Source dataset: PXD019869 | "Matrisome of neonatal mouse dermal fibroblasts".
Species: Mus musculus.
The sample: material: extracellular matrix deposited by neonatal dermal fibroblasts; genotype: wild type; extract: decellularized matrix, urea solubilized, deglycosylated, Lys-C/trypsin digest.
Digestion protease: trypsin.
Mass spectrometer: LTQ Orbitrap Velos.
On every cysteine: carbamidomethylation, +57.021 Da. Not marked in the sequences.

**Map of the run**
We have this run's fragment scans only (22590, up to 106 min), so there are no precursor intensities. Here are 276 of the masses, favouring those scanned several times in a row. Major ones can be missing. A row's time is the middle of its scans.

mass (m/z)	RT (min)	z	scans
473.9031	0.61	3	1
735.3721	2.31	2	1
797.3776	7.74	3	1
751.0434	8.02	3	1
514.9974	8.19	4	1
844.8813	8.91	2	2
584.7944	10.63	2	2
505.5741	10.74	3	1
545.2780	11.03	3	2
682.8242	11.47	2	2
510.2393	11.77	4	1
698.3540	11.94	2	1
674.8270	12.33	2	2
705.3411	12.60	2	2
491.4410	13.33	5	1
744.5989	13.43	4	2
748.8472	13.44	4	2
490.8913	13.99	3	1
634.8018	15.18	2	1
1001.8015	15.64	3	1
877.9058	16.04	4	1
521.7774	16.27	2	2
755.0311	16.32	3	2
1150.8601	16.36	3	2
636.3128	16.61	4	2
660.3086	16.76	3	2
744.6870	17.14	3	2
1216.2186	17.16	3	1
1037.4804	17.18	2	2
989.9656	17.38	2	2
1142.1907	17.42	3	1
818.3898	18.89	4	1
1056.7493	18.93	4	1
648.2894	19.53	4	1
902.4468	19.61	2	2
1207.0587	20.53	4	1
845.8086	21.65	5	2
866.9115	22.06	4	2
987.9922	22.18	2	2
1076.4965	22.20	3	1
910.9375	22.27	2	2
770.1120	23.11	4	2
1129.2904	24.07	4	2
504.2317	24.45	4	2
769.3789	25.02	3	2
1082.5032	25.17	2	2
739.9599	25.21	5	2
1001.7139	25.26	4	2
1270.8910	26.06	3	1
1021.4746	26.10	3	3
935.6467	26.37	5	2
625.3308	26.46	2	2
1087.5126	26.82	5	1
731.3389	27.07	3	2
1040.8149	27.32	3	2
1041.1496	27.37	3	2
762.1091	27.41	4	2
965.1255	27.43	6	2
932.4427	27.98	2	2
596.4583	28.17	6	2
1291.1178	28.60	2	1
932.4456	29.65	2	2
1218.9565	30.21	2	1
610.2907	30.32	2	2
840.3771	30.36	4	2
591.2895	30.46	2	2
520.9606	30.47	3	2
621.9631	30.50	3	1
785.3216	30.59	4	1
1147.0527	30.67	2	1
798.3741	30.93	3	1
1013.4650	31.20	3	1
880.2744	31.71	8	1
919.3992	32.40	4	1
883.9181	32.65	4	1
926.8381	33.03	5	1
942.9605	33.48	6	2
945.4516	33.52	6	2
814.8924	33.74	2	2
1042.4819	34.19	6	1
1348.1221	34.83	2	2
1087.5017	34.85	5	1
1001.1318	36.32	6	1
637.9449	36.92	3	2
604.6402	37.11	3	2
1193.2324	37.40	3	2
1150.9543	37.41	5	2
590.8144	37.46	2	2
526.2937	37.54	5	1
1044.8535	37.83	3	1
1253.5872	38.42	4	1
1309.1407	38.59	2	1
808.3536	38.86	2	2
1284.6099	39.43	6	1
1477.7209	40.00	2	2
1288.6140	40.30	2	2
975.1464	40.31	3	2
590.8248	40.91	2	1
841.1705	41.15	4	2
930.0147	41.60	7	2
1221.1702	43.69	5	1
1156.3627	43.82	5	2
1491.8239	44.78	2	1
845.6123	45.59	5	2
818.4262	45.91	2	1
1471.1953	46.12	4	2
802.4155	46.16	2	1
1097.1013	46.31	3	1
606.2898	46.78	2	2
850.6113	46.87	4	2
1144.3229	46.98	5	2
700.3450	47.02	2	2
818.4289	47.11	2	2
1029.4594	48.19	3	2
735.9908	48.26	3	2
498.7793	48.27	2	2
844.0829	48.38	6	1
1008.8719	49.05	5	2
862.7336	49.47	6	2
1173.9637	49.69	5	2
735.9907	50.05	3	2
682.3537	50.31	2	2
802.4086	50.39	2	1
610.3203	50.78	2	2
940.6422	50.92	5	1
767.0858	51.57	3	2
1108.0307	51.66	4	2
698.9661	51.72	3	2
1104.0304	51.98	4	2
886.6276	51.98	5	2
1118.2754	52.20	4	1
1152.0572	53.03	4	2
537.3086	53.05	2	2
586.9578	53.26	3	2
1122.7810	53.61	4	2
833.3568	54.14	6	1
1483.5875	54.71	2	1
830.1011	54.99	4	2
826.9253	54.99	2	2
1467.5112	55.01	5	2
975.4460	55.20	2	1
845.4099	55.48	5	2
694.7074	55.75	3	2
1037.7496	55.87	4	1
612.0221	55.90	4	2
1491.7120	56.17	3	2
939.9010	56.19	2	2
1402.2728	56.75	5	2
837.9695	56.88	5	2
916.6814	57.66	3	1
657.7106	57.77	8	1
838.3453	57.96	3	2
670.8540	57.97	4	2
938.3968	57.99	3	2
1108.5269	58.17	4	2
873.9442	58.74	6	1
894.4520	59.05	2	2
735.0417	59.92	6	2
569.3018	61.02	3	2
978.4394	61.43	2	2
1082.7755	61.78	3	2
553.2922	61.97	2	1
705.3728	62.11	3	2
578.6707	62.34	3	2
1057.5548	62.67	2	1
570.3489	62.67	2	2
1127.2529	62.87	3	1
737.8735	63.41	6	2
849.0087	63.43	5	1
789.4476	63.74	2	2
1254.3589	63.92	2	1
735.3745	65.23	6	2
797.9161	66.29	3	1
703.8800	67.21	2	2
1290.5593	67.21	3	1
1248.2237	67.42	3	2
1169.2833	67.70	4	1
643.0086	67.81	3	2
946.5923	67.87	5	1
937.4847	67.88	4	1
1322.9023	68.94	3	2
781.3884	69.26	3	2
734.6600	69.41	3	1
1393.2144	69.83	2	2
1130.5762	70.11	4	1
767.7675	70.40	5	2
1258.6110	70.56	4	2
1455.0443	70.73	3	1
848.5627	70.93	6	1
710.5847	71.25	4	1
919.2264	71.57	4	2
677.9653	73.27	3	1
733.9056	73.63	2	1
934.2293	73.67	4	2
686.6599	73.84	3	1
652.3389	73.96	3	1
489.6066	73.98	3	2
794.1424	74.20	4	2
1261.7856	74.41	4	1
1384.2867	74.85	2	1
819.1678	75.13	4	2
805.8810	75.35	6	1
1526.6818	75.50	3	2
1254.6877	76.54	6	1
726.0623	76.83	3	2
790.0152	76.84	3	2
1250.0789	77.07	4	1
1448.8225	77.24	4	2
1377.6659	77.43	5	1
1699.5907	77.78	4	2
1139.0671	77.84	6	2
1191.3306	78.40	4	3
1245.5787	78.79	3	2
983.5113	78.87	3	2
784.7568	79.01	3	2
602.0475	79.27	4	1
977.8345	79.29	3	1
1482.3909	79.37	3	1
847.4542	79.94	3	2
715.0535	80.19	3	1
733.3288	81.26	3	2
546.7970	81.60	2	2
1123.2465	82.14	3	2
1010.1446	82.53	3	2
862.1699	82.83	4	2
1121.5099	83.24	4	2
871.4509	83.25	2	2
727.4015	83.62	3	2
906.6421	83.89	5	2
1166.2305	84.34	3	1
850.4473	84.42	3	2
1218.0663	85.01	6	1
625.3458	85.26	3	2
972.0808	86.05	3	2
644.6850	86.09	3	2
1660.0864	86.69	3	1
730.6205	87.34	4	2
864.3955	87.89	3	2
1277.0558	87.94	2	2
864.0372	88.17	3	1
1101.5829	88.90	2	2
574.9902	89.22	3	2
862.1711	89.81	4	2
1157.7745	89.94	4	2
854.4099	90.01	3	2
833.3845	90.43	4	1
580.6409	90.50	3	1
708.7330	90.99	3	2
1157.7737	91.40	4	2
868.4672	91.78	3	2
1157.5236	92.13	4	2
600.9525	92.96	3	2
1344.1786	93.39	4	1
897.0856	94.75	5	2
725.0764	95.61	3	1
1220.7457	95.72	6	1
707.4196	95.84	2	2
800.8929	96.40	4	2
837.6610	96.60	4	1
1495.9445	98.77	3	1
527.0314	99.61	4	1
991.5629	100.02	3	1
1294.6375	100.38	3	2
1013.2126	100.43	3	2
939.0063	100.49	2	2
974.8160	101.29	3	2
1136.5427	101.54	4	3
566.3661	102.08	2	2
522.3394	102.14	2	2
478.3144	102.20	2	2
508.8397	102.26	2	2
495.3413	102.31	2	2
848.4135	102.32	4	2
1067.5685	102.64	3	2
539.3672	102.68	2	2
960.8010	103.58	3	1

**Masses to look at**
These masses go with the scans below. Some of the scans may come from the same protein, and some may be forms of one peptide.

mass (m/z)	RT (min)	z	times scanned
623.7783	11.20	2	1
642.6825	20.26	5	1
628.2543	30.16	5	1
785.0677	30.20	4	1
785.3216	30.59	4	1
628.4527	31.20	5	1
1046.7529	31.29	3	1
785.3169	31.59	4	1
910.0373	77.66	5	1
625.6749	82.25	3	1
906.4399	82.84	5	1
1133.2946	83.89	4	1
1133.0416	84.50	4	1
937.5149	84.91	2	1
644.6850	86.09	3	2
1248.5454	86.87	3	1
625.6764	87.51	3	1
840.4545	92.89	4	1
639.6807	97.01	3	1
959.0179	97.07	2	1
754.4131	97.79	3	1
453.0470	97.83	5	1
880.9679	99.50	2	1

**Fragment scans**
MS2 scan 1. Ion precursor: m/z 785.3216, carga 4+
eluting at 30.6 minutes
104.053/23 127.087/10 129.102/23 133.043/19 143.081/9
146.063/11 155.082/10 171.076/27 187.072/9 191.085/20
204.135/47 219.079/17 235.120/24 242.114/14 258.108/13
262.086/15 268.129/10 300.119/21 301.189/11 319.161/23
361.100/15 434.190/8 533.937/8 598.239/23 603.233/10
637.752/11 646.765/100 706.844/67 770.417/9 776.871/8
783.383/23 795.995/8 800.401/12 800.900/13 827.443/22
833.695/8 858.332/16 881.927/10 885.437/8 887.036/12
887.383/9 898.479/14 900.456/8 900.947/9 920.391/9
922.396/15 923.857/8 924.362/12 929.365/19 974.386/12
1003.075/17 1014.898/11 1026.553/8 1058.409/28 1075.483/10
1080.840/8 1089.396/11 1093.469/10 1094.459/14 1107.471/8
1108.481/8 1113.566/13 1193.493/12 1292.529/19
Peptide call: MSCTCLGN[Deamidated]GKGEFKCDPHEATCYDDGK
Match confidence: leaning
Competing matches: MSCTCLGNGKGEFKCDPHEATCYDDGK with an M+1 precursor (doubtful)
The 1 Da shift has two readings: isotope or deamidation.
Source protein: Fibronectin (Fn1, P11276)
Assigned peaks (top candidate): imm(M) = 104.053, y1-H2O = 129.102, imm(C(cam)) = 133.043, int. GE = 187.072, a2 = 191.085, y2 = 204.135, b2 = 219.079, int. PH = 235.120, int. CT = 262.086, y3 = 319.161, b3-H2O = 361.100, y4 = 434.190, y10++ = 598.239, y11-H2O++ = 637.752, y11++ = 646.765, y21+++ = 795.995, y22+++ = 833.695, y7 = 858.332, y23+++ = 887.036, b16++ = 923.857, b16++ iso1 = 924.362, y8 = 929.365, y26+++ = 1003.075, y17++ = 1014.898, y9 = 1058.409, y19++ = 1107.471, y21++ = 1193.493, y11 = 1292.529

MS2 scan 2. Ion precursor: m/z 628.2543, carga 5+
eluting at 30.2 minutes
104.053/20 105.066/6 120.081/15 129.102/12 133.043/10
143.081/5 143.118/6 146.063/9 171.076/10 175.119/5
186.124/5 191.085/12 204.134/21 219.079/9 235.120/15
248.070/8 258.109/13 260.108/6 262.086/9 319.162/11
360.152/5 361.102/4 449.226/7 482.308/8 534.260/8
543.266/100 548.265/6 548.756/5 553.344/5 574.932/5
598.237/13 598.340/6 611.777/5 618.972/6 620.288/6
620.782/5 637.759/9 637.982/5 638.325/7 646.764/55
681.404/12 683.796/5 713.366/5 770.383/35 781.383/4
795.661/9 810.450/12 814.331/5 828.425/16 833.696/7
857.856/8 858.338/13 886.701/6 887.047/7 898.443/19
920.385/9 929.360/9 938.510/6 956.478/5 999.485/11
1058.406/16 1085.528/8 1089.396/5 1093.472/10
Peptide call: MSCTCLGNGKGEFKCDPHEATCYDDGK
Match confidence: fairly confident
Source protein: Fibronectin (Fn1, P11276)
Assigned peaks: imm(M) = 104.053, imm(F) = 120.081, y1-H2O = 129.102, imm(C(cam)) = 133.043, y2-H2O = 186.124, a2 = 191.085, y2 = 204.134, b2 = 219.079, y3 = 319.162, b3-H2O = 361.102, y10++ = 598.237, y11-H2O++ = 637.759, y11++ = 646.764, y21+++ = 795.661, y7 = 858.338, y23+++ = 886.701, y24+++ = 920.385, y8 = 929.360, y9 = 1058.406

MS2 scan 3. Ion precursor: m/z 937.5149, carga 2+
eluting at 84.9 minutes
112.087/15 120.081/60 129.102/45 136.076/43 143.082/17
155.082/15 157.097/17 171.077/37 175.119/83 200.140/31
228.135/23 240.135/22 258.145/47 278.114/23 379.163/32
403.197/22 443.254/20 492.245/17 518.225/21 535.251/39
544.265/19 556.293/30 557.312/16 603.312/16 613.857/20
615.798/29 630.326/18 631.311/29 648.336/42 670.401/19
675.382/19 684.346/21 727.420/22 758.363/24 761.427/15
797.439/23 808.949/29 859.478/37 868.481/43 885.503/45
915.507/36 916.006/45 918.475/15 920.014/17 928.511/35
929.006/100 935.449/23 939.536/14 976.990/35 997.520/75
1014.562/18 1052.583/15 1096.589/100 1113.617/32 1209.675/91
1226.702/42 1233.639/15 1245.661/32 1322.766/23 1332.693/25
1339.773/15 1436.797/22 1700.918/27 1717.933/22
Peptide call: GVTYNIIVEALQNQRR
Match confidence: confident
Source protein: Fibronectin (Fn1, P11276)
Assigned peaks: imm(R-NH3) = 112.087, a2 = 129.102, imm(Y) = 136.076, b2 = 157.097, y1 = 175.119, int. NI-CO = 200.140, int. NI = 228.135, b3-H2O = 240.135, b3 = 258.145, int. YN = 278.114, int. TYN = 379.163, b4-H2O = 403.197, int. TYNI = 492.245, b5-NH3 = 518.225, b5 = 535.251, y4-NH3 = 556.293, y9++ = 557.312, y10++ = 613.857, b6-H2O = 630.326, b6-NH3 = 631.311, b6 = 648.336, y11++ = 670.401, y5-NH3 = 684.346, y12++ = 727.420, b7 = 761.427, y6-NH3 = 797.439, y13++ = 808.949, y14++ = 859.478, y7-NH3 = 868.481, y7 = 885.503, parent-H2O++ = 928.511, parent-NH3++ = 929.006, y8-NH3 = 997.520, y8 = 1014.562, y9-NH3 = 1096.589, y9 = 1113.617, y10-NH3 = 1209.675, y10 = 1226.702, y11-NH3 = 1322.766, y11 = 1339.773, y12-NH3 = 1436.797, y14-NH3 = 1700.918, y14 = 1717.933

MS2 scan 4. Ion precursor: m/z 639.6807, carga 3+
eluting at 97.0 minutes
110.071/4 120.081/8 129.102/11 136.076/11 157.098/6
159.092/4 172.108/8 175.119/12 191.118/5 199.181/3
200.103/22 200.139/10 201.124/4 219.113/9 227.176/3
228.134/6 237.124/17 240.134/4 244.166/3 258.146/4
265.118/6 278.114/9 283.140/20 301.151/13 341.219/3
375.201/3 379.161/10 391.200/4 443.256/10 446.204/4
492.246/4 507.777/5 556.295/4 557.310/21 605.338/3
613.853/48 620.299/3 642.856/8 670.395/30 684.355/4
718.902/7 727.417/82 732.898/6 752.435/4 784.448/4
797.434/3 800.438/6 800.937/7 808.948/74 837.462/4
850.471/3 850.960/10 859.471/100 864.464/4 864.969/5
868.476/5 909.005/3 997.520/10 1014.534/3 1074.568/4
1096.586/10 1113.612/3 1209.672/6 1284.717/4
Compared with scan 3, the neutral mass is about 43.01 Da heavier. Recurring here: scan 3's y1, y9, y9++, y10++, y11++, y12++, y13++ and y14++. Moved by the same mass: scan 3's b2 to 200.103, b3 to 301.151.
Peptide call: [Carbamyl]-GVTYNIIVEALQNQRR
Match confidence: fairly confident
Source protein: Fibronectin (Fn1, P11276)
Assigned peaks: imm(Y) = 136.076, a2 = 172.108, y1 = 175.119, int. II-CO = 199.181, b2 = 200.103, int. NI-CO = 200.139, int. VT = 201.124, int. II = 227.176, int. NI = 228.134, int. TY-CO = 237.124, int. TY = 265.118, int. YN = 278.114, b3-H2O = 283.140, b3 = 301.151, int. NII = 341.219, int. TYN = 379.161, int. YNI = 391.200, y7++ = 443.256, b4-H2O = 446.204, int. TYNI = 492.246, y8++ = 507.777, y4-NH3 = 556.295, y9++ = 557.310, y10-NH3++ = 605.338, y10++ = 613.853, y11++ = 670.395, y5-NH3 = 684.355, y12-NH3++ = 718.902, y12++ = 727.417, y6-NH3 = 797.434, y13-NH3++ = 800.438, y13-NH3++ iso1 = 800.937, y13++ = 808.948, y14-H2O++ = 850.471, y14-NH3++ = 850.960, y14++ = 859.471, y7-NH3 = 868.476, y15++ = 909.005, y8-NH3 = 997.520, y9-NH3 = 1096.586, y9 = 1113.612, y10-NH3 = 1209.672

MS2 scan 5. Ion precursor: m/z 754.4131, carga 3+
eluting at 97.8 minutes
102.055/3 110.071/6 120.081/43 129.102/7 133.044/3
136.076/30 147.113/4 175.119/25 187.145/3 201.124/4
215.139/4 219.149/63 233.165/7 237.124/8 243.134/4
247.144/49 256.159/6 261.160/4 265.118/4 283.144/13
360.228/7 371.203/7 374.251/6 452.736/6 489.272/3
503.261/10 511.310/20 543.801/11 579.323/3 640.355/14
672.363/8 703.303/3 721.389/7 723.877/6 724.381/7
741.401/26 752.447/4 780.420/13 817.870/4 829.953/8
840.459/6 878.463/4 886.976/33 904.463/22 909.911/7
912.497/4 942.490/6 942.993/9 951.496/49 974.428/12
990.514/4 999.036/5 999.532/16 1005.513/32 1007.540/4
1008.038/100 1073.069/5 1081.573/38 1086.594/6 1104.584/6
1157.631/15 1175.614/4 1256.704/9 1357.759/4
Peptide call: VFLENVIRDAVTYTEHAKR
Match confidence: fairly confident
Source protein: Histone H4 (H4c1, P62806)
Assigned peaks: imm(E) = 102.055, imm(H) = 110.071, imm(F) = 120.081, imm(Y) = 136.076, y1 = 175.119, int. VT = 201.124, int. LE-CO = 215.139, a2 = 219.149, int. FL-CO = 233.165, int. TY-CO = 237.124, int. LE = 243.134, b2 = 247.144, y4++ = 256.159, int. FL = 261.160, int. TY = 265.118, b3 = 360.228, y6++ = 371.203, y3 = 374.251, y7++ = 452.736, b4 = 489.272, y8++ = 503.261, y4 = 511.310, b9++ = 543.801, b10++ = 579.323, y5 = 640.355, y17+++ = 672.363, y18+++ = 721.389, y12++ = 723.877, y6-NH3 = 724.381, y6 = 741.401, y13++ = 780.420, y14++ = 829.953, y15-NH3++ = 878.463, y15++ = 886.976, y7 = 904.463, y16-H2O++ = 942.490, y16-H2O++ iso1 = 942.993, y16++ = 951.496, y17-H2O++ = 999.036, y17-NH3++ = 999.532, y8 = 1005.513, y17++ = 1008.038, y18-NH3++ = 1073.069, y18++ = 1081.573, b9 = 1086.594, y9 = 1104.584, b10 = 1157.631, y10 = 1175.614, b11 = 1256.704, b12 = 1357.759

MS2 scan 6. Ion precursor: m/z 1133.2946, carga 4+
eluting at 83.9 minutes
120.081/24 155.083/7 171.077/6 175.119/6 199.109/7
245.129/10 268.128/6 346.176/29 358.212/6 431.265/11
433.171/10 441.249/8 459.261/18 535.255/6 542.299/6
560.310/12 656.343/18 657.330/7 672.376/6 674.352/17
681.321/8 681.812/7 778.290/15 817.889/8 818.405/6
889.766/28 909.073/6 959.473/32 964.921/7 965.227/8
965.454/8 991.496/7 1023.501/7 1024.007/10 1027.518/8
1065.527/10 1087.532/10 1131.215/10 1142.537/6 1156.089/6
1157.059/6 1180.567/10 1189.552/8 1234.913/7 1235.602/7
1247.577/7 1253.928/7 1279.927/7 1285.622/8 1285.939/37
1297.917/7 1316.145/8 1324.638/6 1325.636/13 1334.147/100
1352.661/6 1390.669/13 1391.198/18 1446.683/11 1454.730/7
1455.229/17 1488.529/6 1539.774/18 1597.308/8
Peptide call: TPFITNPGYDTEN[Deamidated]GIQLPGTTHQQPSVGQQMIFEEHGFRR with an M+1 precursor
Match confidence: fairly confident
Source protein: Fibronectin (Fn1, P11276)
Assigned peaks: imm(F) = 120.081, int. PG = 155.083, y1 = 175.119, b2 = 199.109, int. PF = 245.129, b3 = 346.176, int. PFI = 358.212, a4 = 431.265, int. PGYD = 433.171, b4-H2O = 441.249, b4 = 459.261, b5-H2O = 542.299, b5 = 560.310, b6-H2O = 656.343, b6-NH3 = 657.330, y5 = 672.376, b6 = 674.352, y13++ = 817.889, y23+++ = 889.766, y16++ = 959.473, b9 = 991.496, y17++ = 1023.501, y17++ iso1 = 1024.007, y18++ = 1087.532, b11-H2O = 1189.552, y22++ = 1285.622, y34+++ = 1285.939, y23-NH3++ = 1325.636, y23++ = 1334.147, y25++ = 1454.730, y25++ iso1 = 1455.229, y27++ = 1539.774

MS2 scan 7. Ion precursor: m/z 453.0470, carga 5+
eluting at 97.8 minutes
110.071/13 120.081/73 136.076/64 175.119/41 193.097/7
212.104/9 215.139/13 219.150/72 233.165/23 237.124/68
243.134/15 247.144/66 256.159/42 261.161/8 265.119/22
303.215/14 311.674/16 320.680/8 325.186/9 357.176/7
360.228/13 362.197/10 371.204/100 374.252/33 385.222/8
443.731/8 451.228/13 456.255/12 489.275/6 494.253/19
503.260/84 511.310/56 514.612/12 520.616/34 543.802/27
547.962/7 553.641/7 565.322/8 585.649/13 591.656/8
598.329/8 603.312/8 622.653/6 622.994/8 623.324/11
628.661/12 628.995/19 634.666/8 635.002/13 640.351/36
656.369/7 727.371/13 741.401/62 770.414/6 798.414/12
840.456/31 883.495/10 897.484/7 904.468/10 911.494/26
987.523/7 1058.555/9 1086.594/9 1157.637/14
The same neutral mass as scan 5, at another charge and at about the same time. The peaks in common include scan 5's y3, y4, y4++, y5, y6, y6++, y7 and y8++.
Peptide call: VFLENVIRDAVTYTEHAKR
Match confidence: confident
Source protein: Histone H4 (H4c1, P62806)
Assigned peaks: imm(H) = 110.071, imm(F) = 120.081, imm(Y) = 136.076, y1 = 175.119, int. LE-CO = 215.139, a2 = 219.150, int. FL-CO = 233.165, int. TY-CO = 237.124, int. LE = 243.134, b2 = 247.144, y4++ = 256.159, int. FL = 261.161, int. TY = 265.119, y2 = 303.215, y5-H2O++ = 311.674, y5++ = 320.680, int. LEN = 357.176, b3 = 360.228, y6-H2O++ = 362.197, y6++ = 371.204, y3 = 374.252, int. IRD = 385.222, y7-H2O++ = 443.731, int. IRDA = 456.255, b4 = 489.275, y8-H2O++ = 494.253, y8++ = 503.260, y4 = 511.310, y13+++ = 520.616, b9++ = 543.802, y14+++ = 553.641, y15+++ = 591.656, b5 = 603.312, y5-NH3 = 623.324, y16+++ = 634.666, y16+++ iso1 = 635.002, y5 = 640.351, y6 = 741.401, y7 = 904.468, b9 = 1086.594, b10 = 1157.637

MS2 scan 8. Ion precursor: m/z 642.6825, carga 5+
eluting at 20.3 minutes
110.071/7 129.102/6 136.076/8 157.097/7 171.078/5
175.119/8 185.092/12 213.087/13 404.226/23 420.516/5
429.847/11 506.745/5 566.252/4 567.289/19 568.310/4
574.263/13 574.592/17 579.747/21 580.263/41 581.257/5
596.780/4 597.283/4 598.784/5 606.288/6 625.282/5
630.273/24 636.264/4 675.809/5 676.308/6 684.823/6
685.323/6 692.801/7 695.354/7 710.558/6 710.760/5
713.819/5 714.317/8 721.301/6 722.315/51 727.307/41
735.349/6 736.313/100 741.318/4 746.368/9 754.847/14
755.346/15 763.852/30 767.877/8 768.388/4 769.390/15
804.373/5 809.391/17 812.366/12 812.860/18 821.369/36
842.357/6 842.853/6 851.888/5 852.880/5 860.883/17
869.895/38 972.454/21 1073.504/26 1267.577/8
Peptide call: CDNCRRPGAAEPSPDGTTGHTYNQYTQR
Match confidence: confident
Source protein: Fibronectin (Fn1, P11276)
Assigned peaks: imm(H) = 110.071, imm(Y) = 136.076, int. PS-CO = 157.097, y1 = 175.119, int. PS = 185.092, int. PD = 213.087, y3 = 404.226, b11+++ = 429.847, y4 = 567.289, b10++ = 579.747, y15+++ = 580.263, y9-H2O++ = 596.780, y9-H2O++ iso1 = 597.283, y10-H2O++ = 625.282, y11-H2O++ = 675.809, y11-NH3++ = 676.308, y11++ = 684.823, y11++ iso1 = 685.323, b12++ = 692.801, y5 = 695.354, b13-H2O++ = 727.307, y12++ = 735.349, b13++ = 736.313, y13-H2O++ = 754.847, y13-NH3++ = 755.346, y13++ = 763.852, y6 = 809.391, y14-H2O++ = 812.366, y14-NH3++ = 812.860, y14++ = 821.369, b15++ = 842.357, b15++ iso1 = 842.853, y15-H2O++ = 860.883, y15++ = 869.895, y7 = 972.454, y8 = 1073.504, y10 = 1267.577

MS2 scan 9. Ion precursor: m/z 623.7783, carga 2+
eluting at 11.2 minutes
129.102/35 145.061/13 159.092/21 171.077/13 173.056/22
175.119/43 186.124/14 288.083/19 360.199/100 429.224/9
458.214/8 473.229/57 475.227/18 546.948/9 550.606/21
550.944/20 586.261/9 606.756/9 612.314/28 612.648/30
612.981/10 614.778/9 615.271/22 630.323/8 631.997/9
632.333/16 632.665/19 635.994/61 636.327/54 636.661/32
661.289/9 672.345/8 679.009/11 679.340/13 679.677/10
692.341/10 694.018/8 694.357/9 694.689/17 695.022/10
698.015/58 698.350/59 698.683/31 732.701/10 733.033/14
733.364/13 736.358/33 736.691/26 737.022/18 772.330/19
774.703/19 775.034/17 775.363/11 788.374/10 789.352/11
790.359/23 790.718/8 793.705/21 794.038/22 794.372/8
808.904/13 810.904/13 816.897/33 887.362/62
Peptide call: WDRQGEDGQR
Match confidence: confident
Source protein: Fibronectin (Fn1, P11276) (or a close relative)
Assigned peaks: imm(W) = 159.092, y1 = 175.119, y3 = 360.199, b3 = 458.214, y8++ = 473.229, y4 = 475.227, y5-H2O = 586.261, parent-H2O++ = 614.778, parent-NH3++ = 615.271, y6 = 661.289, b6 = 772.330, y7 = 789.352, b7 = 887.362

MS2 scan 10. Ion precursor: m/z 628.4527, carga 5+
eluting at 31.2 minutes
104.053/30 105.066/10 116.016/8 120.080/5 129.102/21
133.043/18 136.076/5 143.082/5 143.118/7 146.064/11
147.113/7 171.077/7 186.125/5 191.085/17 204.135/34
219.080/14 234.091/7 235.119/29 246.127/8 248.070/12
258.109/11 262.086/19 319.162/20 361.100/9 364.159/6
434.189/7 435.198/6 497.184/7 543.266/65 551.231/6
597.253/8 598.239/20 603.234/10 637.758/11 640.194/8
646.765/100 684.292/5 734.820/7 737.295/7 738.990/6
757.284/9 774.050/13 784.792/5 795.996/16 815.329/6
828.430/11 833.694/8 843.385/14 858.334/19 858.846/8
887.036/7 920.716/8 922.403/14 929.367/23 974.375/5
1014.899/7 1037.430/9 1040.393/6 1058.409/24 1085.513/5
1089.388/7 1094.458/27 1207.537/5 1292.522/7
Relative to scan 2, this peptide measures about 0.99 Da heavier. Shared peaks include that scan's b2, y2, y3, y7, y8, y9, y10++ and y11++. Moved by the same mass, divided by the ion's charge: that scan's y21+++ to 795.996, y23+++ to 887.036, y24+++ to 920.716.
Peptide call: MSCTCLGN[Deamidated]GKGEFKCDPHEATCYDDGK
Match confidence: fairly confident
Competing matches: MSCTCLGNGKGEFKCDPHEATCYDDGK with an M+1 precursor (doubtful)
The 1 Da shift has two readings: isotope or deamidation.
Source protein: Fibronectin (Fn1, P11276)
Assigned peaks (top candidate): imm(M) = 104.053, imm(F) = 120.080, y1-H2O = 129.102, imm(C(cam)) = 133.043, imm(Y) = 136.076, y1 = 147.113, y2-H2O = 186.125, a2 = 191.085, y2 = 204.135, b2 = 219.080, int. CT-CO = 234.091, int. PH = 235.119, int. SC = 248.070, int. CT = 262.086, y3 = 319.162, b3-H2O = 361.100, int. PHE = 364.159, y4 = 434.189, int. PHEA = 435.198, int. FKCD = 551.231, y5 = 597.253, y10++ = 598.239, y11-H2O++ = 637.758, b5 = 640.194, y11++ = 646.765, b19+++ = 737.295, y6 = 757.284, y21+++ = 795.996, y22+++ = 833.694, y7 = 858.334, y23+++ = 887.036, y24+++ = 920.716, y8 = 929.367, y17++ = 1014.899, y9-H2O = 1040.393, y9 = 1058.409, y11 = 1292.522

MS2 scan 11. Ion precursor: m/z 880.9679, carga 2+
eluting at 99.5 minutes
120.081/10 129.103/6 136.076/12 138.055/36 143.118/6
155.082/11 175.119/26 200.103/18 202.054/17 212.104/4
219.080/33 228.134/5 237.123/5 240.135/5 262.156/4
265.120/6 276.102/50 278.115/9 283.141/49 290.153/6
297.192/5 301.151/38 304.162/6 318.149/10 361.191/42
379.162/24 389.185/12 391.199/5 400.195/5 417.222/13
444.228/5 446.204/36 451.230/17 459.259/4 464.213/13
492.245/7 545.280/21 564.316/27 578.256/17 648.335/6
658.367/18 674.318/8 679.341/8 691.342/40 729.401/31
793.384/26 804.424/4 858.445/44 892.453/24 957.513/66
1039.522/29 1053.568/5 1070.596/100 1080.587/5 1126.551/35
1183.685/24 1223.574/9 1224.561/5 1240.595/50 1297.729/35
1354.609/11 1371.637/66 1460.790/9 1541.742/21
Against scan 4, the neutral mass is about 156.10 Da lighter. Shared peaks include scan 4's b2, b3 and y1. Moved by the same mass: scan 4's y9 to 957.513 (y8 here).
Peptide call: [Carbamyl]-GVTYNIIVEALQNQR
Match confidence: fairly confident
Source protein: Fibronectin (Fn1, P11276)
Assigned peaks: imm(Y) = 136.076, y1 = 175.119, b2 = 200.103, int. NI = 228.134, int. TY-CO = 237.123, int. TY = 265.120, int. YN = 278.115, b3-H2O = 283.141, b3 = 301.151, int. TYN = 379.162, int. YNI = 391.199, y3-NH3 = 400.195, y3 = 417.222, b4-H2O = 446.204, b4 = 464.213, int. TYNI = 492.245, y4 = 545.280, b5 = 578.256, y5 = 658.367, b6-NH3 = 674.318, b6 = 691.342, y6 = 729.401, b7 = 804.424, y7 = 858.445, y8 = 957.513, y9-NH3 = 1053.568, y9 = 1070.596, y10 = 1183.685, y11 = 1297.729, y12 = 1460.790

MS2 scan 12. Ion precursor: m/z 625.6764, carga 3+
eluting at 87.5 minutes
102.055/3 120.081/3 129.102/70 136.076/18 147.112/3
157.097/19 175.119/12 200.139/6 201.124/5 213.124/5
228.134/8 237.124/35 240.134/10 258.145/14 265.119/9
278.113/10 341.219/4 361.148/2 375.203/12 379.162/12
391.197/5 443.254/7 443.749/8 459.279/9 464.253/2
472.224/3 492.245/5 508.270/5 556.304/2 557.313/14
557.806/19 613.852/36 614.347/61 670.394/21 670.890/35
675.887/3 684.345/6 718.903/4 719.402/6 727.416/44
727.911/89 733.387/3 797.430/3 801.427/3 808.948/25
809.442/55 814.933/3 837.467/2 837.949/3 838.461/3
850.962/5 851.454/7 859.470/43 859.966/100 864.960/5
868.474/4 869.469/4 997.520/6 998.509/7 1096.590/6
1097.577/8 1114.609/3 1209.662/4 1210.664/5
Peptide call: GVTYNIIVEALQ[Deamidated]NQRR
Match confidence: tentative
Competing matches: GVTYNIIVEALQN[Deamidated]QRR (tentative)
The fragments leave the site open.
Source protein: Fibronectin (Fn1, P11276)
Assigned peaks (top candidate): imm(E) = 102.055, a2 = 129.102, imm(Y) = 136.076, b2 = 157.097, y1 = 175.119, int. NI-CO = 200.139, int. VT = 201.124, int. NI = 228.134, int. TY-CO = 237.124, b3-H2O = 240.134, b3 = 258.145, int. TY = 265.119, int. YN = 278.113, int. NII = 341.219, int. TYN = 379.162, int. YNI = 391.197, y7++ = 443.749, y3 = 459.279, int. TYNI = 492.245, y8++ = 508.270, y4-NH3 = 556.304, y9++ = 557.806, y10++ = 614.347, y11++ = 670.890, y12-H2O++ = 718.903, y12-NH3++ = 719.402, y12++ = 727.911, y13++ = 809.442, b15++ = 850.962, y14-NH3++ = 851.454, y14++ = 859.966, y7-NH3 = 869.469, y8-H2O = 997.520, y8-NH3 = 998.509, y9-H2O = 1096.590, y9-NH3 = 1097.577, y9 = 1114.609, y10-H2O = 1209.662, y10-NH3 = 1210.664

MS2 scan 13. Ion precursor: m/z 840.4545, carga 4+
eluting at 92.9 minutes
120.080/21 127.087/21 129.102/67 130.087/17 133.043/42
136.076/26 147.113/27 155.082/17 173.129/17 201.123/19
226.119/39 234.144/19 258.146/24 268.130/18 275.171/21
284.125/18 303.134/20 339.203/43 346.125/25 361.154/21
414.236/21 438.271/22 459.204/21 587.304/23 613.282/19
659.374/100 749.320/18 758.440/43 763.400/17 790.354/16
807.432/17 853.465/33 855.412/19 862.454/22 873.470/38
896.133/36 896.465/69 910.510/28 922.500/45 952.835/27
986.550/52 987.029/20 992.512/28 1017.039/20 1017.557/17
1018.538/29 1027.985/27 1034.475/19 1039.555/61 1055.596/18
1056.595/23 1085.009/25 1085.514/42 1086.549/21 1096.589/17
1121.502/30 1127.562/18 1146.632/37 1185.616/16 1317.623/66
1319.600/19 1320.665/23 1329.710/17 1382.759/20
Peptide call: unknown

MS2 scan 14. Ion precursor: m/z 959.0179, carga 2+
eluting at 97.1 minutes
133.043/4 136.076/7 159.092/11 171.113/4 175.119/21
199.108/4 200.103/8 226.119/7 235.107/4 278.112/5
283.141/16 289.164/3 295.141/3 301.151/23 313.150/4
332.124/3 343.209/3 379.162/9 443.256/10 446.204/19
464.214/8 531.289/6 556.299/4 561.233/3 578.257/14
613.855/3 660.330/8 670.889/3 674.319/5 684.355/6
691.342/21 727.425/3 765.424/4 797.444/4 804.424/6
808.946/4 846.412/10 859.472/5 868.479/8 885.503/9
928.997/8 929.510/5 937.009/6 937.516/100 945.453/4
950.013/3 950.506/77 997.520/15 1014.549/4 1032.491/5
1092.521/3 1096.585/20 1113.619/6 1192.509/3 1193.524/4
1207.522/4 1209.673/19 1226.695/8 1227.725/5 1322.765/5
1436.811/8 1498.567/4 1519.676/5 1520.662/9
The same neutral mass as scan 4, at another charge and at about the same time. Shared peaks include scan 4's b2, b3, y1, y9, y10++, y12++, y13++ and y14++.
Peptide call: [Carbamyl]-GVTYNIIVEALQNQRR
Match confidence: fairly confident
Source protein: Fibronectin (Fn1, P11276)
Assigned peaks: imm(Y) = 136.076, y1 = 175.119, b2 = 200.103, int. YN = 278.112, b3-H2O = 283.141, b3 = 301.151, int. TYN = 379.162, b4-H2O = 446.204, b4 = 464.214, y4-NH3 = 556.299, b5-NH3 = 561.233, b5 = 578.257, y10++ = 613.855, b6-NH3 = 674.319, y5-NH3 = 684.355, b6 = 691.342, y12++ = 727.425, y6-NH3 = 797.444, b7 = 804.424, y13++ = 808.946, y14++ = 859.472, y7-NH3 = 868.479, y7 = 885.503, parent-H2O++ = 950.013, parent-NH3++ = 950.506, y8-NH3 = 997.520, y8 = 1014.549, y9-NH3 = 1096.585, y9 = 1113.619, y10-NH3 = 1209.673, y10 = 1226.695, y11-NH3 = 1322.765, y12-NH3 = 1436.811

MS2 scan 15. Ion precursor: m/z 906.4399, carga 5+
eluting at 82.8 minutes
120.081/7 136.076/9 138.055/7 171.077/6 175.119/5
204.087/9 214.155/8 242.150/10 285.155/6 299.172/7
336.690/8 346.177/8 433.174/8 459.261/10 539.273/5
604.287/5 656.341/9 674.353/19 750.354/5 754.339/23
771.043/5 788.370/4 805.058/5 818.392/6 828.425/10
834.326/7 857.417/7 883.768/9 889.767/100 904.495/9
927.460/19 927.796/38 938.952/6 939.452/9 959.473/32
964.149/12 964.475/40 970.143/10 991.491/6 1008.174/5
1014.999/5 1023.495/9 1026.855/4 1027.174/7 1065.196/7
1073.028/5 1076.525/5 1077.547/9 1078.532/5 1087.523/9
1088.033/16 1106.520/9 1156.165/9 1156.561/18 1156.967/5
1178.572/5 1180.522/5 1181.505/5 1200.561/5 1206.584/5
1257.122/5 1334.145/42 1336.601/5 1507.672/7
Peptide call: TPFITNPGYDTENGIQLPGTTHQQPSVGQQMIFEEHGFRR
Match confidence: confident
Source protein: Fibronectin (Fn1, P11276)
Assigned peaks: imm(F) = 120.081, imm(Y) = 136.076, y1 = 175.119, int. IQ-CO = 214.155, int. IQ = 242.150, int. NGI = 285.155, int. GIQ = 299.172, y5++ = 336.690, b3 = 346.177, int. PGYD = 433.174, b4 = 459.261, b6-H2O = 656.341, b6 = 674.353, y19+++ = 771.043, b8 = 828.425, y22+++ = 857.417, y23+++ = 889.767, y24+++ = 927.460, y24+++ iso1 = 927.796, y16++ = 959.473, y25+++ = 970.143, b9 = 991.491, y17-NH3++ = 1014.999, y17++ = 1023.495, y27+++ = 1026.855, y18-H2O++ = 1078.532, y18++ = 1087.523, y18++ iso1 = 1088.033, b10 = 1106.520, y20++ = 1206.584, y21++ = 1257.122, y23++ = 1334.145, b12 = 1336.601, b14 = 1507.672

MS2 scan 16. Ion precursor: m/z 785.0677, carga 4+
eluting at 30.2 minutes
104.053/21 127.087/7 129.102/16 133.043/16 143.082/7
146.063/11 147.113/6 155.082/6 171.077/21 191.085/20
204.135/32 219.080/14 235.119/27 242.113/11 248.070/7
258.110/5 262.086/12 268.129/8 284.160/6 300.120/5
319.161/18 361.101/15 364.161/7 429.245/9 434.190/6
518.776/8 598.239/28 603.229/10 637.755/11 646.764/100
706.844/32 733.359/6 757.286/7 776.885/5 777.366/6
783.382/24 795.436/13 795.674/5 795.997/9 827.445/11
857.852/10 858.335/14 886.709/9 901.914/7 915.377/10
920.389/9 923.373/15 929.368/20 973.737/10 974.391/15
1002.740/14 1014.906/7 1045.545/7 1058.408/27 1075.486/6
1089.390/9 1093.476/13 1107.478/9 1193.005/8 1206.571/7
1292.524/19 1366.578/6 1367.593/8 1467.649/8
The same neutral mass as scan 2, in a different charge state and at about the same time. Shared peaks include scan 2's y7, y8, y9, y10++, y11++, y21+++, y23+++ and y24+++.
Peptide call: MSCTCLGNGKGEFKCDPHEATCYDDGK
Match confidence: confident
Source protein: Fibronectin (Fn1, P11276)
Assigned peaks: imm(M) = 104.053, y1-H2O = 129.102, imm(C(cam)) = 133.043, y1 = 147.113, a2 = 191.085, y2 = 204.135, b2 = 219.080, int. PH = 235.119, int. SC = 248.070, int. CT = 262.086, y3 = 319.161, b3-H2O = 361.101, int. PHE = 364.161, y4 = 434.190, y10++ = 598.239, y11-H2O++ = 637.755, y11++ = 646.764, y6 = 757.286, y21+++ = 795.674, y7 = 858.335, y23+++ = 886.709, y24+++ = 920.389, b16++ = 923.373, y8 = 929.368, y25+++ = 973.737, y26+++ = 1002.740, y17++ = 1014.906, y9 = 1058.408, y19++ = 1107.478, y21++ = 1193.005, y11 = 1292.524

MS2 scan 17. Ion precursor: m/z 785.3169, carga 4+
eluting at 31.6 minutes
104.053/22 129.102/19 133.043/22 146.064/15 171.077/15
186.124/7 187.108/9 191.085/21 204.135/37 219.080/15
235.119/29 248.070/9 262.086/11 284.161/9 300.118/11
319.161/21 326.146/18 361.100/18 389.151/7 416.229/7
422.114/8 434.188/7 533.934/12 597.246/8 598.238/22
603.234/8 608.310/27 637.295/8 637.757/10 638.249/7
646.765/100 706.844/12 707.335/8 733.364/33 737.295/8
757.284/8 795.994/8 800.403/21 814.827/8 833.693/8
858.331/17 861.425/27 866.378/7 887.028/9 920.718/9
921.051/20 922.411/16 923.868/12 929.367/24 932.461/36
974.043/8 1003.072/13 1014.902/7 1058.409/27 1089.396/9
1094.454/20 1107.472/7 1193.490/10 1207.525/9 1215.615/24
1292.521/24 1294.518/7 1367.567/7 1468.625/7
Same neutral mass as scan 10, in a different charge state and at about the same time. Recurring here: that scan's y10++, y11, y11++, y17++, y21+++, y22+++, y23+++ and y24+++.
Peptide call: MSCTCLGN[Deamidated]GKGEFKCDPHEATCYDDGK
Match confidence: fairly confident
Source protein: Fibronectin (Fn1, P11276)
Assigned peaks: imm(M) = 104.053, y1-H2O = 129.102, imm(C(cam)) = 133.043, y2-H2O = 186.124, y2-NH3 = 187.108, a2 = 191.085, y2 = 204.135, b2 = 219.080, int. PH = 235.119, int. SC = 248.070, int. CT = 262.086, y3 = 319.161, b3-H2O = 361.100, int. CTC = 422.114, y4 = 434.188, y5 = 597.246, y10++ = 598.238, y11-H2O++ = 637.757, y11-NH3++ = 638.249, y11++ = 646.765, b19+++ = 737.295, y6 = 757.284, y21+++ = 795.994, y22+++ = 833.693, y7 = 858.331, y23+++ = 887.028, y24+++ = 920.718, y24+++ iso1 = 921.051, b16++ = 923.868, y8 = 929.367, y26+++ = 1003.072, y17++ = 1014.902, y9 = 1058.409, y19++ = 1107.472, y21++ = 1193.490, y11 = 1292.521

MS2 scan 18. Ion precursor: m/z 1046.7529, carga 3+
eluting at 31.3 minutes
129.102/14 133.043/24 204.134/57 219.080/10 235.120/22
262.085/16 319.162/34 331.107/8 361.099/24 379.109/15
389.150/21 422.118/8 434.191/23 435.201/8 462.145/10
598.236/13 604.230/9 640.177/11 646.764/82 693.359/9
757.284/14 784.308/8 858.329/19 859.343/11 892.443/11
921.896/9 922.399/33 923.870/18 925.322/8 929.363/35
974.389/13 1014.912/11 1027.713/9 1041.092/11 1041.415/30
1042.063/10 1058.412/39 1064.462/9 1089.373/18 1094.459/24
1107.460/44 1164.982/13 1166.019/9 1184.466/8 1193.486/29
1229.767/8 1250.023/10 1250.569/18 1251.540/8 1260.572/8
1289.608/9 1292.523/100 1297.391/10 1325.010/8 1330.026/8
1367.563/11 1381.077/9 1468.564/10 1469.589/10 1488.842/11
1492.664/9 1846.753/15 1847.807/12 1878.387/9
Same neutral mass as scan 17, at another charge and at about the same time. The peaks in common include that scan's y8, y9, y10++, y11, y11++, y17++, y19++ and y21++.
Peptide call: MSCTCLGN[Deamidated]GKGEFKCDPHEATCYDDGK
Match confidence: confident
Source protein: Fibronectin (Fn1, P11276)
Assigned peaks: y1-H2O = 129.102, imm(C(cam)) = 133.043, y2 = 204.134, b2 = 219.080, int. PH = 235.120, int. CT = 262.085, y3 = 319.162, b3-H2O = 361.099, b3 = 379.109, int. CTC = 422.118, y4 = 434.191, int. PHEA = 435.201, b4-H2O = 462.145, y10++ = 598.236, b5 = 640.177, y11++ = 646.764, y6 = 757.284, y13++ = 784.308, y7 = 858.329, b16++ = 923.870, b8 = 925.322, y8 = 929.363, y17++ = 1014.912, parent-NH3+++ = 1041.092, y9 = 1058.412, y19++ = 1107.460, y20++ = 1164.982, y21-H2O++ = 1184.466, y21++ = 1193.486, y22++ = 1250.023, y11 = 1292.523, y23++ = 1330.026, b16 = 1846.753

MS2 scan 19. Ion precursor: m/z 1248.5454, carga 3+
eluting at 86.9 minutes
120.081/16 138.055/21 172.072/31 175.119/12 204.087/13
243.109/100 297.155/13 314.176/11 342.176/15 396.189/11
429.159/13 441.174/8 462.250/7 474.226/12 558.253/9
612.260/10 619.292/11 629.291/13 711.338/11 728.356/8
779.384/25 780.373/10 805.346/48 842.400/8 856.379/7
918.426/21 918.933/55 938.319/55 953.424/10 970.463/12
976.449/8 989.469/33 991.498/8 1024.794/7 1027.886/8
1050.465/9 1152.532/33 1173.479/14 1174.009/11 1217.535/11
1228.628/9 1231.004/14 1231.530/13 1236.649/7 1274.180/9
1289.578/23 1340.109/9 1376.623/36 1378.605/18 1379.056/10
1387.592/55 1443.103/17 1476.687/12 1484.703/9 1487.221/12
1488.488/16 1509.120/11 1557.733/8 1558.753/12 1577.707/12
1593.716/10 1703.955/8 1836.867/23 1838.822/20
Peptide call: GNAVSEGLNQPTDDSCFDPYTVSHYAIGEEWER
Match confidence: confident
Source protein: Fibronectin (Fn1, P11276)
Assigned peaks: imm(F) = 120.081, b2 = 172.072, y1 = 175.119, b3 = 243.109, b4 = 342.176, int. PTDD = 429.159, b6 = 558.253, y4 = 619.292, b8-NH3 = 711.338, b8 = 728.356, y13-NH3++ = 780.373, y6 = 805.346, b9 = 842.400, y7 = 918.426, y15++ = 918.933, b10-NH3 = 953.424, b10 = 970.463, y16++ = 976.449, y8 = 989.469, y9 = 1152.532, y20++ = 1231.004, y10 = 1289.578, y11 = 1376.623, y23-H2O++ = 1378.605, y23-NH3++ = 1379.056, y23++ = 1387.592, y24-NH3++ = 1443.103, y13-H2O = 1558.753, y27++ = 1593.716, y15 = 1836.867

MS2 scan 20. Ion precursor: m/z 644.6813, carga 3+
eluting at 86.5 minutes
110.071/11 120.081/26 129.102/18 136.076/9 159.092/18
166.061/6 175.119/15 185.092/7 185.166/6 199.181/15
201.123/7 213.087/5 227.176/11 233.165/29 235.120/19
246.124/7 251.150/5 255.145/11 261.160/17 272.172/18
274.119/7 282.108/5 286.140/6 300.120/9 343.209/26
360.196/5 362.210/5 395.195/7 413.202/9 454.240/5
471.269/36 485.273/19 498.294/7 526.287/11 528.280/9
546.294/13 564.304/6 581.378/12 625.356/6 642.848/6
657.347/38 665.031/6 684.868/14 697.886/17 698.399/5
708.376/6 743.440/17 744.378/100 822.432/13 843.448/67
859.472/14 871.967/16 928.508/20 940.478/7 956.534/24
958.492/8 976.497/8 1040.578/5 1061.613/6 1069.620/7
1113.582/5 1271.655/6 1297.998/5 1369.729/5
Peptide call: FLTTTPN[Deamidated]SLLVSWQAPR
Match confidence: fairly confident
Source protein: Fibronectin (Fn1, P11276)
Assigned peaks: imm(F) = 120.081, imm(W) = 159.092, y1 = 175.119, int. PN[Deamidated]-CO = 185.092, int. LL-CO = 199.181, int. SL = 201.123, int. PN[Deamidated] = 213.087, int. LL = 227.176, a2 = 233.165, int. SW-CO = 246.124, y2-NH3 = 255.145, b2 = 261.160, y2 = 272.172, int. SW = 274.119, int. PN[Deamidated]S-H2O = 282.108, int. PN[Deamidated]S = 300.120, y3 = 343.209, b3 = 362.210, int. PN[Deamidated]SL = 413.202, y4-NH3 = 454.240, y4 = 471.269, int. PN[Deamidated]SLL = 526.287, b5-H2O = 546.294, b5 = 564.304, int. PN[Deamidated]SLLV = 625.356, y5 = 657.347, y12++ = 684.868, y6 = 744.378, y7 = 843.448, y8 = 956.534, b9-H2O = 958.492, b9 = 976.497, y9 = 1069.620

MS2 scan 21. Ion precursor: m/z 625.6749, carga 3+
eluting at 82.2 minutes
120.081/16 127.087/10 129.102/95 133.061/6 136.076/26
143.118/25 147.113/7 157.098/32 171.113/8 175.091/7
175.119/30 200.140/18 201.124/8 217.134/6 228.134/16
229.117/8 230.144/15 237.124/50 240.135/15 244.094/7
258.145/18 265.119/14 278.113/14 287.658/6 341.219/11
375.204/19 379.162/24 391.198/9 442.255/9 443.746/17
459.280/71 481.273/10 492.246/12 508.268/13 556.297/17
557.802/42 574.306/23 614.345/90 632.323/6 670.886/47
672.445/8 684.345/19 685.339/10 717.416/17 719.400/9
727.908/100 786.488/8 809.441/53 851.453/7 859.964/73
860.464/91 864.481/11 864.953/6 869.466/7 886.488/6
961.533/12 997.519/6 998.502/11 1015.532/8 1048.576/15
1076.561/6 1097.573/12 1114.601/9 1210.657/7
Relative to scan 3, this peptide measures about 0.99 Da heavier. Shared peaks include that scan's b2, b3 and y1. Shifted by that mass, divided by the ion's charge: scan 3's y7 to 886.488, y8 to 1015.532, y9 to 1114.601, y9++ to 557.802, y10++ to 614.345.
Peptide call: GVTYNIIVEALQN[Deamidated]QRR
Match confidence: confident
Source protein: Fibronectin (Fn1, P11276)
Assigned peaks: a2 = 129.102, imm(Y) = 136.076, b2 = 157.098, y1 = 175.119, int. NI-CO = 200.140, int. VT = 201.124, int. NI = 228.134, int. VE = 229.117, y3++ = 230.144, int. TY-CO = 237.124, b3-H2O = 240.135, int. QN[Deamidated] = 244.094, b3 = 258.145, int. TY = 265.119, int. YN = 278.113, y4++ = 287.658, int. NII = 341.219, int. TYN = 379.162, int. YNI = 391.198, y3-NH3 = 442.255, y7++ = 443.746, y3 = 459.280, int. TYNI = 492.246, y8++ = 508.268, y4-H2O = 556.297, y9++ = 557.802, y4 = 574.306, y10++ = 614.345, y11++ = 670.886, y5-NH3 = 685.339, y12-NH3++ = 719.400, y12++ = 727.908, y13++ = 809.441, y14-NH3++ = 851.453, y14++ = 859.964, y14++ iso1 = 860.464, y7-NH3 = 869.466, y7 = 886.488, y8-H2O = 997.519, y8-NH3 = 998.502, y8 = 1015.532, y9-NH3 = 1097.573, y9 = 1114.601, y10-NH3 = 1210.657

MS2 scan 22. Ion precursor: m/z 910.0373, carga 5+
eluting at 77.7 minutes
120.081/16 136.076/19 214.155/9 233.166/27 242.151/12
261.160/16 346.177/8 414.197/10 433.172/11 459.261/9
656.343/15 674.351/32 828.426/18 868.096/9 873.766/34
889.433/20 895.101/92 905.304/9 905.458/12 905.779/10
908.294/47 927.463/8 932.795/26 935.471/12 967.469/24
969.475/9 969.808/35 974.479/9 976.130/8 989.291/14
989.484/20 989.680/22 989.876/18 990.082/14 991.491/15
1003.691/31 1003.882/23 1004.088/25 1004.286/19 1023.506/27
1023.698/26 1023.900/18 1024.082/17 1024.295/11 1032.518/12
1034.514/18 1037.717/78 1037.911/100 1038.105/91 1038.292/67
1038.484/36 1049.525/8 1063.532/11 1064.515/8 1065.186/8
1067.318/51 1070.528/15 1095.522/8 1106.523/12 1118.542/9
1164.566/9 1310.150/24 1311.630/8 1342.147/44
Peptide call: TPFITNPGYDTEN[Deamidated]GIQLPGTTHQQPSVGQQM[Oxidation]IFEEHGFRR with an M+1 precursor
Match confidence: leaning
Competing matches: TPFITNPGYDTEN[Deamidated]GIQ[Deamidated]LP[Oxidation]GTTHQQPSVGQQMIFEEHGFRR (doubtful)
Source protein: Fibronectin (Fn1, P11276), if the peptide is right
Assigned peaks (top candidate): imm(F) = 120.081, imm(Y) = 136.076, b3 = 346.177, int. N[Deamidated]GIQ = 414.197, int. PGYD = 433.172, b4 = 459.261, b6-H2O = 656.343, b6 = 674.351, b8 = 828.426, y23+++ = 895.101, y24+++ = 932.795, y16-CH4SO++ = 935.471, y16++ = 967.469, b9 = 991.491, y18-CH4SO++ = 1063.532, y28+++ = 1070.528, y18++ = 1095.522, b10 = 1106.523, y23-CH4SO++ = 1310.150, y23++ = 1342.147

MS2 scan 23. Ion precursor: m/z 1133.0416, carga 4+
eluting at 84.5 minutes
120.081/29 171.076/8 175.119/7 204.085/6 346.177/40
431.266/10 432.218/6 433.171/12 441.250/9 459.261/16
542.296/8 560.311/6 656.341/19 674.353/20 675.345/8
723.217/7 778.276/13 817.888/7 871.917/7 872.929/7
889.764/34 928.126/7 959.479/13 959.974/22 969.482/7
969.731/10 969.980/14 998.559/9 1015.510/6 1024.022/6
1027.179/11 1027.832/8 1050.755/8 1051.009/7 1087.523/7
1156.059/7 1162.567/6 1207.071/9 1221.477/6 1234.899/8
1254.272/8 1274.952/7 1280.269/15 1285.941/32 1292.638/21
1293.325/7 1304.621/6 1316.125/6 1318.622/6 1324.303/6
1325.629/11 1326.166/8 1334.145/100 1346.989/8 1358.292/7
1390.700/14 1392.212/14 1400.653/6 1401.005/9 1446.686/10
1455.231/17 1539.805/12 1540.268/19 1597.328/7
Peptide call: TPFITNPGYDTEN[Deamidated]GIQLPGTTHQQPSVGQQMIFEEHGFRR
Match confidence: tentative
Competing matches: TPFITNPGYDTENGIQ[Deamidated]LPGTTHQQPSVGQQMIFEEHGFRR (doubtful); TPFITNPGYDTENGIQLPGTTHQQPSVGQQMIFEEHGFRR with an M+1 precursor (doubtful)
Source protein: Fibronectin (Fn1, P11276)
Assigned peaks (top candidate): imm(F) = 120.081, y1 = 175.119, b3 = 346.177, a4 = 431.266, int. PGYD = 433.171, b4-H2O = 441.250, b4 = 459.261, b5-H2O = 542.296, b5 = 560.311, b6-H2O = 656.341, b6 = 674.353, y13++ = 817.888, y23+++ = 889.764, y16++ = 959.479, y16++ iso1 = 959.974, y18++ = 1087.523, y19++ = 1156.059, y34+++ = 1285.941, y10-NH3 = 1304.621, y23-NH3++ = 1325.629, y23++ = 1334.145, y24++ = 1390.700

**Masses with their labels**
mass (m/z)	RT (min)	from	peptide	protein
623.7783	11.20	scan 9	WDRQGEDGQR	Fn1 (or a close relative)
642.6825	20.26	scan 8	CDNCRRPGAAEPSPDGTTGHTYNQYTQR	Fn1
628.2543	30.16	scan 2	MSCTCLGNGKGEFKCDPHEATCYDDGK	Fn1
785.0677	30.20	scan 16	MSCTCLGNGKGEFKCDPHEATCYDDGK	Fn1
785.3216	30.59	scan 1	MSCTCLGN[Deamidated]GKGEFKCDPHEATCYDDGK (uncertain)	Fn1
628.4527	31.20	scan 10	MSCTCLGN[Deamidated]GKGEFKCDPHEATCYDDGK	Fn1
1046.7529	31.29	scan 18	MSCTCLGN[Deamidated]GKGEFKCDPHEATCYDDGK	Fn1
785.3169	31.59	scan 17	MSCTCLGN[Deamidated]GKGEFKCDPHEATCYDDGK	Fn1
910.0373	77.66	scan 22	TPFITNPGYDTEN[Deamidated]GIQLPGTTHQQPSVGQQM[Oxidation]IFEEHGFRR with an M+1 precursor (uncertain)	Fn1, if the peptide is right
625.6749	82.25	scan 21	GVTYNIIVEALQN[Deamidated]QRR	Fn1
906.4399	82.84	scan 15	TPFITNPGYDTENGIQLPGTTHQQPSVGQQMIFEEHGFRR	Fn1
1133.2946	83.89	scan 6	TPFITNPGYDTEN[Deamidated]GIQLPGTTHQQPSVGQQMIFEEHGFRR with an M+1 precursor	Fn1
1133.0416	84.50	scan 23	TPFITNPGYDTEN[Deamidated]GIQLPGTTHQQPSVGQQMIFEEHGFRR (modification uncertain)	Fn1
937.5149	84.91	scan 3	GVTYNIIVEALQNQRR	Fn1
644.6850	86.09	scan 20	FLTTTPN[Deamidated]SLLVSWQAPR	Fn1
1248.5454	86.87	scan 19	GNAVSEGLNQPTDDSCFDPYTVSHYAIGEEWER	Fn1
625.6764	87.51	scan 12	GVTYNIIVEALQ[Deamidated]NQRR (site uncertain)	Fn1
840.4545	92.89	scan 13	unknown	-
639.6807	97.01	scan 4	[Carbamyl]-GVTYNIIVEALQNQRR	Fn1
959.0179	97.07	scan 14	[Carbamyl]-GVTYNIIVEALQNQRR	Fn1
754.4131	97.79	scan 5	VFLENVIRDAVTYTEHAKR	H4c1
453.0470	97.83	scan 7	VFLENVIRDAVTYTEHAKR	H4c1
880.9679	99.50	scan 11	[Carbamyl]-GVTYNIIVEALQNQR	Fn1

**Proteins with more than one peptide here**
- Scans 1, 2, 3, 4, 6, 8, 9, 10, 11, 12, 14, 15, 16, 17, 18, 19, 20, 21 and 23: 8 peptides of Fibronectin (Fn1, P11276). These scans cover residues 2001-2017, 2110-2149, 2255-2270, 2281-2313, 2354-2390 and 2420-2447 of its 2477 residues. 1 of the peptides could also come from a close relative. Scan 22 may belong here too.